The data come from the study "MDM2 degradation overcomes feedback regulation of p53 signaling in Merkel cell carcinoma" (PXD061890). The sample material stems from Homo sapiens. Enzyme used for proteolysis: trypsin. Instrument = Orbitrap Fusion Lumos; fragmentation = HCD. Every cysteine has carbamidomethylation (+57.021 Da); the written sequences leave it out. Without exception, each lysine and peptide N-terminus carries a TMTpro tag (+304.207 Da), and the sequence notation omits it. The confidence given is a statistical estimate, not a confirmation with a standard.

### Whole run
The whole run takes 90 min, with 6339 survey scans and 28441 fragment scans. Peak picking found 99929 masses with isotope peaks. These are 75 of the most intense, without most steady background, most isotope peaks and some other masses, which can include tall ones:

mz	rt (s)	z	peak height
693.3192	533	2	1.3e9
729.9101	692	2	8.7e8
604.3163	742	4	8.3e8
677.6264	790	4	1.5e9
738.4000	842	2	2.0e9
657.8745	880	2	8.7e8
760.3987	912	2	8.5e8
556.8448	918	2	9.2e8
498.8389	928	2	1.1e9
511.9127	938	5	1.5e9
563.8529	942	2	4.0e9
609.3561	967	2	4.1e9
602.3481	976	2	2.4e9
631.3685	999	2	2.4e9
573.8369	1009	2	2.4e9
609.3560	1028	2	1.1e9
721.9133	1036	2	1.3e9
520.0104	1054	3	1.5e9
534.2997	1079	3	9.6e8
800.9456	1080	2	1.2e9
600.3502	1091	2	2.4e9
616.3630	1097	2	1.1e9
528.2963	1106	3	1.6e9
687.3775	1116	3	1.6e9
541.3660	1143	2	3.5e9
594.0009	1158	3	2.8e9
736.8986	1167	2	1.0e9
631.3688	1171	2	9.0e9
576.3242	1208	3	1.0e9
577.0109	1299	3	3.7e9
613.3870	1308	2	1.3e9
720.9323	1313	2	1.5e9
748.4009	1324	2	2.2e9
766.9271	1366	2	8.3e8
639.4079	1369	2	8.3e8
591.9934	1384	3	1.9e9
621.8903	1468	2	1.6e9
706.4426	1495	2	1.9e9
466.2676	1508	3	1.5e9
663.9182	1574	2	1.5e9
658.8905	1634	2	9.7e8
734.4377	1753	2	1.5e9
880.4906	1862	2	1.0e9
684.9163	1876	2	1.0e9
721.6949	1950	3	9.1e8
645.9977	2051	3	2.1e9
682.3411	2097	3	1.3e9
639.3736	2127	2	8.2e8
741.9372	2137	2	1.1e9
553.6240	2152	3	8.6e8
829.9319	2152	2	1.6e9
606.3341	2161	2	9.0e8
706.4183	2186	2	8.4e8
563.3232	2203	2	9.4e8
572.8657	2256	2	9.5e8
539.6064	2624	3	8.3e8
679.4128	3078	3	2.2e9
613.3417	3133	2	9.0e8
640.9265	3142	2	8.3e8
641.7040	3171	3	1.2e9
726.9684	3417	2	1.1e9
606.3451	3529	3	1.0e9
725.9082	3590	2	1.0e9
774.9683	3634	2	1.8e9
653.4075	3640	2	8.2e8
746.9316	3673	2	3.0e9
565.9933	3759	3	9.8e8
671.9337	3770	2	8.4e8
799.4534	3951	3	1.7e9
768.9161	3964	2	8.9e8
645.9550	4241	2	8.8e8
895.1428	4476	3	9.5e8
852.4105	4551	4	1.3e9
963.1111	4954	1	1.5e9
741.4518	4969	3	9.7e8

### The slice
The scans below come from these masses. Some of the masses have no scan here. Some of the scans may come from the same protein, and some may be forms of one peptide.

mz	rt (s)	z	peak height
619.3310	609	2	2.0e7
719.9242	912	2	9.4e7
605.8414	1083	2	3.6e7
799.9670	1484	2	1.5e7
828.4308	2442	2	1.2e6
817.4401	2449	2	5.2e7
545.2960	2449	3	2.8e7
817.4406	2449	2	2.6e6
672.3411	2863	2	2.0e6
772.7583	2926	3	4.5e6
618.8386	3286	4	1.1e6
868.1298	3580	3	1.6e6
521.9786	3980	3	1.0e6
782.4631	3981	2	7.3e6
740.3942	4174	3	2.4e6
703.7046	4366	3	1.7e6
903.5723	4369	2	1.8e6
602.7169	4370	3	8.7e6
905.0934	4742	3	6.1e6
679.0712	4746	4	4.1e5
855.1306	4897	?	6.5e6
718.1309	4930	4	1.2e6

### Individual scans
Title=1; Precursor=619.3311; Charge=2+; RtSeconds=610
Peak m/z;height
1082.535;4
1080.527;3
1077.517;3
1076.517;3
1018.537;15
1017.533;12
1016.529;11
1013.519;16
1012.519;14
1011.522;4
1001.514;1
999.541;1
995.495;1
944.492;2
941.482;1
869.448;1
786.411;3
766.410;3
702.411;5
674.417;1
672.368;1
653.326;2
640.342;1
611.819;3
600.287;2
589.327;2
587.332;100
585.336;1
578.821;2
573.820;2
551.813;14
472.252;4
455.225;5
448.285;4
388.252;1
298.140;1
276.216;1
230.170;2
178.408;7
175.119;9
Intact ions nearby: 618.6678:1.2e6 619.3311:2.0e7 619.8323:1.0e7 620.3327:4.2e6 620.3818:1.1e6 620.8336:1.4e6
Fragment annotation: {"175.119": "y1", "472.252": "y4", "585.336": "y5", "672.368": "y6", "786.411": "y7", "653.326": "b3", "766.410": "b4", "455.225": "y4-NH3", "589.327": "b3-CH4SO", "702.411": "b4-CH4SO", "999.541": "b7-CH4SO", "587.332": "prec-CH4SO^2"}
Proposed peptide: M(ox)NSLPAER [90%]
Source protein: Glycylpeptide N-tetradecanoyltransferase 1 (NMT1, P30419)

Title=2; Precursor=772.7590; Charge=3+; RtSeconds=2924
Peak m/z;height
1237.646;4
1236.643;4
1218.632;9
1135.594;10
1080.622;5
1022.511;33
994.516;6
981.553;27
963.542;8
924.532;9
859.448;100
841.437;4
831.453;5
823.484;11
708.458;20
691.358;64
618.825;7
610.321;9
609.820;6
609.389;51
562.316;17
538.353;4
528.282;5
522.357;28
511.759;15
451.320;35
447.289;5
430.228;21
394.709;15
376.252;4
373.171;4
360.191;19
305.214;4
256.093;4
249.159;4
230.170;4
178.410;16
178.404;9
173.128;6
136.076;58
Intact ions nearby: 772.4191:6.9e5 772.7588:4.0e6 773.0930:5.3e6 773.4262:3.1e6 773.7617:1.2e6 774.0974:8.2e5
Fragment annotation: {"451.320": "y1", "522.357": "y2", "609.389": "y3", "708.458": "y4", "823.484": "y5", "924.532": "y6", "981.553": "y7", "1080.622": "y8", "376.252": "b1", "447.289": "b2", "562.316": "b3", "691.358": "b4", "859.448": "b6", "1022.511": "b7", "1135.594": "b8", "1236.643": "b9", "963.542": "y7-H2O", "841.437": "b6-H2O", "1218.632": "b9-H2O", "831.453": "a6", "994.516": "a7", "373.171": "VGTD internal", "136.076": "imm(Y)", "305.214": "whole tag", "1237.646": "b9 isotope"}
Proposed peptide: AADEPAYLTVGTDVSAK [99%]
Source protein: AT-rich interactive domain-containing protein 4A (ARID4A, P29374)

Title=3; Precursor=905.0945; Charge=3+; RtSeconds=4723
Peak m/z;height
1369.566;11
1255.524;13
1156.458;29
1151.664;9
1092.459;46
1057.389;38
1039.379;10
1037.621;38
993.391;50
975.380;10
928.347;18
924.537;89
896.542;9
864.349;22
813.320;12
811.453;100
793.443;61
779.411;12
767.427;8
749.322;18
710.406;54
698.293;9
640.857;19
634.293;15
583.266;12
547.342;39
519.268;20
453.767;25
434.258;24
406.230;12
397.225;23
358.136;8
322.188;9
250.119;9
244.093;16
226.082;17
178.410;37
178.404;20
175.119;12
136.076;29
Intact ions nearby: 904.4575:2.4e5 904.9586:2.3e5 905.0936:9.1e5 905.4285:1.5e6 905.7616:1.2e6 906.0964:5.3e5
Fragment annotation: {"175.119": "y1", "322.188": "y2", "583.266": "y4", "698.293": "y5", "813.320": "y6", "928.347": "y7", "1057.389": "y8", "1156.458": "y9", "434.258": "b1", "547.342": "b2", "710.406": "b3", "811.453": "b4", "924.537": "b5", "1037.621": "b6", "1151.664": "b7", "519.268": "y4-CH4SO", "634.293": "y5-CH4SO", "749.322": "y6-CH4SO", "864.349": "y7-CH4SO", "993.391": "y8-CH4SO", "1039.379": "y8-H2O", "1092.459": "y9-CH4SO", "1255.524": "y10-CH4SO", "1369.566": "y11-CH4SO", "793.443": "b4-H2O", "896.542": "a5", "226.082": "NE-H2O internal", "244.093": "NE internal", "358.136": "NEN internal", "136.076": "imm(Y)"}
Proposed peptide: ELYTLLNENYVEDDDNM(ox)FR [99%]
Source protein: Glycylpeptide N-tetradecanoyltransferase 1 (NMT1, P30419) (or a close relative)

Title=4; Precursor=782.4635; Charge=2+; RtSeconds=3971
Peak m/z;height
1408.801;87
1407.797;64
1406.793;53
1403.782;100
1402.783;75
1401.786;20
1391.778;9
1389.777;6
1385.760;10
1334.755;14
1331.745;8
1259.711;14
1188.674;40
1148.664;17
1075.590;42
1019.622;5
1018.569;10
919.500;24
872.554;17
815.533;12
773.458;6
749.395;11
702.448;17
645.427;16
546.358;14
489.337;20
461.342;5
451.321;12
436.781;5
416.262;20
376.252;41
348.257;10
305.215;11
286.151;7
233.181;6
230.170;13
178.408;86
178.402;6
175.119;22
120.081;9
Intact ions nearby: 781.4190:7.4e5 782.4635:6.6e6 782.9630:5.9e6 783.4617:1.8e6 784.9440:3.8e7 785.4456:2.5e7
Fragment annotation: {"175.119": "y1", "416.262": "y3", "749.395": "y6", "919.500": "y8", "1018.569": "y9", "1075.590": "y10", "1188.674": "y11", "376.252": "b1", "489.337": "b2", "546.358": "b3", "645.427": "b4", "702.448": "b5", "815.533": "b6", "872.554": "b7", "1019.622": "b8", "1148.664": "b9", "286.151": "y2-NH3", "348.257": "a1", "461.342": "a2", "773.458": "prec-H2O^2", "120.081": "imm(F)", "305.215": "whole tag"}
Proposed peptide: AIGVGLGFELQR [99%]
Source protein: L-aminoadipate-semialdehyde dehydrogenase-phosphopantetheinyl transferase (AASDHPPT, Q9NRN7)

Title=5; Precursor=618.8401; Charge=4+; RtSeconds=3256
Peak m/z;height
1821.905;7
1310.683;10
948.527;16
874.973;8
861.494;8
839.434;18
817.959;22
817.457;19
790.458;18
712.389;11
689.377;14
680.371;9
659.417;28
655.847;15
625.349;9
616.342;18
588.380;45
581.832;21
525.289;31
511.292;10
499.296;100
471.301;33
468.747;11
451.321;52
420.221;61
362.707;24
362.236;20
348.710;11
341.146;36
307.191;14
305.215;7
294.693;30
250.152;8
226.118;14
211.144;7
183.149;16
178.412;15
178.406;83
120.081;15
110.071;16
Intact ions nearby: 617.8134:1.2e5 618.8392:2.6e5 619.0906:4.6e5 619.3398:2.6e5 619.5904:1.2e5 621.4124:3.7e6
Fragment annotation: {"451.321": "y1", "588.380": "y2", "294.693": "y2^2", "659.417": "y3", "790.458": "y4", "861.494": "y5", "948.527": "y6", "1310.683": "y9", "655.847": "y9^2", "712.389": "y10^2", "817.457": "y12^2", "874.973": "y13^2", "362.236": "b1", "499.296": "b2", "250.152": "b2^2", "362.707": "b4^2", "839.434": "b5", "420.221": "b5^2", "468.747": "b6^2", "525.289": "b7^2", "581.832": "b8^2", "625.349": "b9^2", "689.377": "b10^2", "616.342": "b9-H2O^2", "680.371": "b10-H2O^2", "471.301": "a2", "183.149": "PL-CO internal", "211.144": "PL internal", "226.118": "PQ internal", "341.146": "PQD internal", "110.071": "imm(H)", "120.081": "imm(F)", "305.215": "whole tag", "817.959": "y12^2 isotope"}
Proposed peptide: GHPQDPLLSQFSAMAHK [99%]
Source protein: Gem-associated protein 4 (GEMIN4, P57678)

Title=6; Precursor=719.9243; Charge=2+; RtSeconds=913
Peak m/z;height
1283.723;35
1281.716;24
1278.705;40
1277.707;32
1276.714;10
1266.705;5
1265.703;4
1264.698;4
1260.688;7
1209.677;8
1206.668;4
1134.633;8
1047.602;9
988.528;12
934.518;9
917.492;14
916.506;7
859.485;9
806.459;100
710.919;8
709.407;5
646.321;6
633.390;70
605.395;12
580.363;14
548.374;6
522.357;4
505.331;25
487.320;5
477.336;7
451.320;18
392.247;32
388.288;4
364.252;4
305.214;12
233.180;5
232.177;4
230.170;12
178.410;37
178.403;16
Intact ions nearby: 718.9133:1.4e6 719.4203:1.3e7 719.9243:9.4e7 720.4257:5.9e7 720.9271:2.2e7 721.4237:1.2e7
Fragment annotation: {"451.320": "y1", "580.363": "y2", "709.407": "y3", "806.459": "y4", "934.518": "y5", "1047.602": "y6", "392.247": "b1", "505.331": "b2", "633.390": "b3", "859.485": "b5", "988.528": "b6", "916.506": "y5-H2O", "917.492": "y5-NH3", "487.320": "b2-H2O", "364.252": "a1", "477.336": "a2", "605.395": "a3", "710.919": "prec-H2O^2", "305.214": "whole tag"}
Proposed peptide: SIQPEEK [99%]
Source protein: L-aminoadipate-semialdehyde dehydrogenase-phosphopantetheinyl transferase (AASDHPPT, Q9NRN7)

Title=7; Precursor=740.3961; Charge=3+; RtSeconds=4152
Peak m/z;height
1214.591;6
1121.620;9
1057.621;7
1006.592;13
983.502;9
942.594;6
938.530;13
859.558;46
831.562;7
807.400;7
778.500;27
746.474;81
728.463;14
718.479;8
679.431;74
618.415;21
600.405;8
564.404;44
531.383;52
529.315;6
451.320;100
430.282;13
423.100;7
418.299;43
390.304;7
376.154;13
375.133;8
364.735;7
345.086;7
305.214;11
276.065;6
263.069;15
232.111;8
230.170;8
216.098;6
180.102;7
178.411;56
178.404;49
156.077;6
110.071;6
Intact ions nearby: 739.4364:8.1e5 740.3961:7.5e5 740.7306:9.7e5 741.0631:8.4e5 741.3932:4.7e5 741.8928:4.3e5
Fragment annotation: {"451.320": "y1", "564.404": "y2", "679.431": "y3", "778.500": "y4", "938.530": "y5", "418.299": "b1", "531.383": "b2", "618.415": "b3", "746.474": "b4", "859.558": "b5", "1006.592": "b6", "1121.620": "b7", "600.405": "b3-H2O", "728.463": "b4-H2O", "942.594": "b6-CH4SO", "1057.621": "b7-CH4SO", "390.304": "a1", "718.479": "a4", "831.562": "a5", "216.098": "SQ internal", "263.069": "M(ox)D internal", "276.065": "DC internal", "375.133": "CVD internal", "376.154": "LM(ox)D internal", "423.100": "M(ox)DC internal", "305.214": "whole tag"}
Proposed peptide: LISQLM(ox)DCCVDIK [99%]
Source protein: Origin recognition complex subunit 3 (ORC3, Q9UBD5)

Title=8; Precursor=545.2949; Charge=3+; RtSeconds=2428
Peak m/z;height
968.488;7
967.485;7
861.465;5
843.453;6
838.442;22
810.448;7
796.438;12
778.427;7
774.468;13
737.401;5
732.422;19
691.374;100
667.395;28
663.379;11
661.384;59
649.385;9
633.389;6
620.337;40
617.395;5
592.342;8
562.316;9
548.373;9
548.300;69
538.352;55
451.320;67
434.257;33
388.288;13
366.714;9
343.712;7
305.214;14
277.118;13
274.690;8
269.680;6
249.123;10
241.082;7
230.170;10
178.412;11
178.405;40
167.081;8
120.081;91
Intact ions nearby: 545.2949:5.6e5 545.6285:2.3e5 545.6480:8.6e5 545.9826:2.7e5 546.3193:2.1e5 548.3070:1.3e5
Fragment annotation: {"451.320": "y1", "538.352": "y2", "269.680": "y2^2", "667.395": "y3", "796.438": "y4", "434.257": "b1", "620.337": "b2", "691.374": "b3", "838.442": "b4", "967.485": "b5", "649.385": "y3-H2O", "778.427": "y4-H2O", "592.342": "a2", "663.379": "a3", "810.448": "a4", "249.123": "FE-CO internal", "277.118": "FE internal", "120.081": "imm(F)", "305.214": "whole tag", "968.488": "b5 isotope"}
Proposed peptide: EWAFEESK [99%]
Source protein: L-aminoadipate-semialdehyde dehydrogenase-phosphopantetheinyl transferase (AASDHPPT, Q9NRN7)

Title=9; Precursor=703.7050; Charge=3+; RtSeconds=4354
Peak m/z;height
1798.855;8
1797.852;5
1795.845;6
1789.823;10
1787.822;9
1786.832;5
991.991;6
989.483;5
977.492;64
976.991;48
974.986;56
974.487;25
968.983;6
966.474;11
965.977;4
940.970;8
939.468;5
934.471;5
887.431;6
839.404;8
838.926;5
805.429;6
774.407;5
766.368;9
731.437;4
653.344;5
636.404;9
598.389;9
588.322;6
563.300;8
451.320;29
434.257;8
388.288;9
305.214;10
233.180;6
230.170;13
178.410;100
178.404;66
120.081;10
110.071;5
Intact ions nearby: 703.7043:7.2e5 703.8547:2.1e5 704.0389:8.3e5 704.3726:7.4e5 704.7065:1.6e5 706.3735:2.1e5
Fragment annotation: no ion series assigned
Proposed peptide: no reliable match

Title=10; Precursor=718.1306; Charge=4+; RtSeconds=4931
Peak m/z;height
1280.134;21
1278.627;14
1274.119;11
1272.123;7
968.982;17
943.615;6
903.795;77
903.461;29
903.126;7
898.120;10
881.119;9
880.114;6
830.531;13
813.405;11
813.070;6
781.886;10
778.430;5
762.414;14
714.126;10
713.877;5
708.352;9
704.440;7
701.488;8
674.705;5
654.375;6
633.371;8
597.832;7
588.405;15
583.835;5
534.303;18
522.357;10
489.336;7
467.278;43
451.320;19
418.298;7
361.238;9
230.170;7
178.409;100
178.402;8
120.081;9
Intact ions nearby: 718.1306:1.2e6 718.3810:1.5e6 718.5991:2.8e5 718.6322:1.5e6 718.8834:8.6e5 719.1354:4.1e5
Fragment annotation: no ion series assigned
Proposed peptide: unknown

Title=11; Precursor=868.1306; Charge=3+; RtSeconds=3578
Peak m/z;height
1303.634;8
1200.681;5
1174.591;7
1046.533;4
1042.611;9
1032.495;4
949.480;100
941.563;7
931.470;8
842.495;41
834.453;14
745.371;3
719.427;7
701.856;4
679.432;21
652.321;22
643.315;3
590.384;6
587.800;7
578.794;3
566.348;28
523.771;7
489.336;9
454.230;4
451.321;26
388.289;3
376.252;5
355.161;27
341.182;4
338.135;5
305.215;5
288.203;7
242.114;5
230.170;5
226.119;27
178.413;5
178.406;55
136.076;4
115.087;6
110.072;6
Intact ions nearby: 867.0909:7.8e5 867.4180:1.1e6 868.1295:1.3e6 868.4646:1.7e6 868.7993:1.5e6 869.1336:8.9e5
Fragment annotation: {"451.321": "y1", "566.348": "y2", "679.432": "y3", "842.495": "y4", "941.563": "y5", "1042.611": "y6", "1200.681": "y8", "376.252": "b1", "489.336": "b2", "590.384": "b3", "719.427": "b4", "834.453": "b5", "949.480": "b6", "1046.533": "b7", "1174.591": "b8", "1303.634": "b9", "931.470": "b6-H2O", "226.119": "PQ internal", "355.161": "PQE internal", "454.230": "PQEV internal", "136.076": "imm(Y)", "305.215": "whole tag"}
Proposed peptide: ALTEDDPQEVSATVYLDK [99%]
Source protein: Gem-associated protein 4 (GEMIN4, P57678)

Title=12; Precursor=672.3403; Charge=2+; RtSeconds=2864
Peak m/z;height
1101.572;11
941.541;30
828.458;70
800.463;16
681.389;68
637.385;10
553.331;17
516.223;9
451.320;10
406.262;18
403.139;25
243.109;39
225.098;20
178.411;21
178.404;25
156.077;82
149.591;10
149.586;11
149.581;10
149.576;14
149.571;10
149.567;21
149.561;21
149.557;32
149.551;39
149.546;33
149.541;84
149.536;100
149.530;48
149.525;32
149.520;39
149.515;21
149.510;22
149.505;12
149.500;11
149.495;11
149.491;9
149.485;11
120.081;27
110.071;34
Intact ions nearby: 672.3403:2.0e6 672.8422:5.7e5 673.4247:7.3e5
Fragment annotation: {"156.077": "y1", "243.109": "y2", "403.139": "y3", "516.223": "y4", "406.262": "b1", "553.331": "b2", "681.389": "b3", "828.458": "b4", "941.541": "b5", "1101.572": "b6", "225.098": "y2-H2O", "800.463": "a4", "110.071": "imm(H)", "120.081": "imm(F)"}
Proposed peptide: TFQFLCSH [99%]
Source protein: Gem-associated protein 4 (GEMIN4, P57678)

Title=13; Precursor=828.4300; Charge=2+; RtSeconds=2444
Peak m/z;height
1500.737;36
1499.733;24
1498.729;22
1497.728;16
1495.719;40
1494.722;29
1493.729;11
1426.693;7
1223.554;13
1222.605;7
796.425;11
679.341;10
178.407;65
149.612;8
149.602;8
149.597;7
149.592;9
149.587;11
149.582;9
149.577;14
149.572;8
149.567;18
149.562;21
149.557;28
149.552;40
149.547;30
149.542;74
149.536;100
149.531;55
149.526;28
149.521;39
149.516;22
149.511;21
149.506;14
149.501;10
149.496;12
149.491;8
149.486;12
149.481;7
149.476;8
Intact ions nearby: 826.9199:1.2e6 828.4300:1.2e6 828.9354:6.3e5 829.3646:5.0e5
Fragment annotation: {"1222.605": "y7"}
Proposed peptide: EWAFEESK with a sodium ion in place of a proton (+21.982 Da); the site is not settled [25%]
Source protein: L-aminoadipate-semialdehyde dehydrogenase-phosphopantetheinyl transferase (AASDHPPT, Q9NRN7), if the peptide is right

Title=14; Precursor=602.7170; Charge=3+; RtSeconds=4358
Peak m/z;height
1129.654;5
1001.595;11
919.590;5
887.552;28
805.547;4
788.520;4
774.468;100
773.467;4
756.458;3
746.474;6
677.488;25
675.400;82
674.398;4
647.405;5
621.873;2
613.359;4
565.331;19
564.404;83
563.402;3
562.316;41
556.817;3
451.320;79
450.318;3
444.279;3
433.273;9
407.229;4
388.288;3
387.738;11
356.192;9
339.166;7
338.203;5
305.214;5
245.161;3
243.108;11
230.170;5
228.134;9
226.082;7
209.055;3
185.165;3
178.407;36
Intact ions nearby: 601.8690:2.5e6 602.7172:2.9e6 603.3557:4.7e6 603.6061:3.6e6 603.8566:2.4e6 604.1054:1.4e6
Fragment annotation: {"451.320": "y1", "564.404": "y2", "677.488": "y3", "805.547": "y4", "919.590": "y5", "433.273": "b1", "562.316": "b2", "675.400": "b3", "774.468": "b4", "887.552": "b5", "1001.595": "b6", "1129.654": "b7", "788.520": "y4-NH3", "756.458": "b4-H2O", "647.405": "a3", "746.474": "a4", "228.134": "LN internal", "243.108": "NQ internal", "356.192": "LNQ internal", "305.214": "whole tag"}
Proposed peptide: QELVLNQLIK [99%]
Source protein: HAUS augmin-like complex subunit 3 (HAUS3, Q68CZ6)

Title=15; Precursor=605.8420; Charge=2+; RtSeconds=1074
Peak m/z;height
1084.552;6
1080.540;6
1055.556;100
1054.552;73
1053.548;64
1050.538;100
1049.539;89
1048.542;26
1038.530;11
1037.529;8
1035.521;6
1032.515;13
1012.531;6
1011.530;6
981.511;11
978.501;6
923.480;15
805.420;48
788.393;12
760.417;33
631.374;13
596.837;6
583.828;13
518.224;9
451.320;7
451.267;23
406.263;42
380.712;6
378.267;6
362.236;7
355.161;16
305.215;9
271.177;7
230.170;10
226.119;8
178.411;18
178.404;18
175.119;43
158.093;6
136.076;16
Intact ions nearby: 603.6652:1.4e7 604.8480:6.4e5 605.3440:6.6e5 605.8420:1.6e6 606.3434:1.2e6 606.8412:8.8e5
Fragment annotation: {"175.119": "y1", "451.267": "y3", "805.420": "y6", "406.263": "b1", "631.374": "b3", "760.417": "b4", "923.480": "b5", "158.093": "y1-NH3", "271.177": "y2-NH3", "788.393": "y6-NH3", "378.267": "a1", "596.837": "prec-H2O^2", "355.161": "PQE internal", "518.224": "PQEY internal", "136.076": "imm(Y)", "305.215": "whole tag"}
Proposed peptide: TPQEYLR [99%]
Source protein: Gem-associated protein 2 (GEMIN2, O14893)

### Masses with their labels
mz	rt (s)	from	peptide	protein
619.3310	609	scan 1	M(ox)NSLPAER	NMT1
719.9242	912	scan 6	SIQPEEK	AASDHPPT
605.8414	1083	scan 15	TPQEYLR	GEMIN2
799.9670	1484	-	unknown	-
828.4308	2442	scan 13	EWAFEESK and a sodium ion in place of a proton (+21.982 Da), position not fixed by the fragments (only a guess)	AASDHPPT, if the peptide is right
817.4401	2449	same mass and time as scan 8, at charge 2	EWAFEESK	AASDHPPT
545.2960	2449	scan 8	EWAFEESK	AASDHPPT
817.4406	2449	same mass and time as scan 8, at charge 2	EWAFEESK	AASDHPPT
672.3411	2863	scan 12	TFQFLCSH	GEMIN4
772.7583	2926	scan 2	AADEPAYLTVGTDVSAK	ARID4A
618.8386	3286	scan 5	GHPQDPLLSQFSAMAHK	GEMIN4
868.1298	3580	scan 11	ALTEDDPQEVSATVYLDK	GEMIN4
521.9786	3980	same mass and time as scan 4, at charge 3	AIGVGLGFELQR	AASDHPPT
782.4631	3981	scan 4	AIGVGLGFELQR	AASDHPPT
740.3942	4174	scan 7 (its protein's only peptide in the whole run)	LISQLM(ox)DCCVDIK	ORC3 (rests on one peptide)
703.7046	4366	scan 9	unknown	-
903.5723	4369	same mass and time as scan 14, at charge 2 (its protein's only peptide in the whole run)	QELVLNQLIK	HAUS3 (rests on one peptide)
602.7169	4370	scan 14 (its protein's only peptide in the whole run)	QELVLNQLIK	HAUS3 (rests on one peptide)
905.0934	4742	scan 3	ELYTLLNENYVEDDDNM(ox)FR	NMT1 (or a close relative)
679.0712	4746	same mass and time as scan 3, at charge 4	ELYTLLNENYVEDDDNM(ox)FR	NMT1 (or a close relative)
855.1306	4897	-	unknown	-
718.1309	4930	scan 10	unknown	-

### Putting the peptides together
- Scans 1 and 3: 2 peptides of Glycylpeptide N-tetradecanoyltransferase 1 (NMT1, P30419). These scans cover residues 81-88 and 171-189 of its 496 residues. 1 of the peptides could also come from a close relative.
- Scans 4, 6 and 8: 3 peptides of L-aminoadipate-semialdehyde dehydrogenase-phosphopantetheinyl transferase (AASDHPPT, Q9NRN7). These scans cover residues 39-45, 186-197 and 227-234 of its 309 residues. Scan 13 may belong here too.
- Scans 5, 11 and 12: 3 peptides of Gem-associated protein 4 (GEMIN4, P57678). These scans cover residues 172-188, 251-268 and 918-925 of its 1058 residues.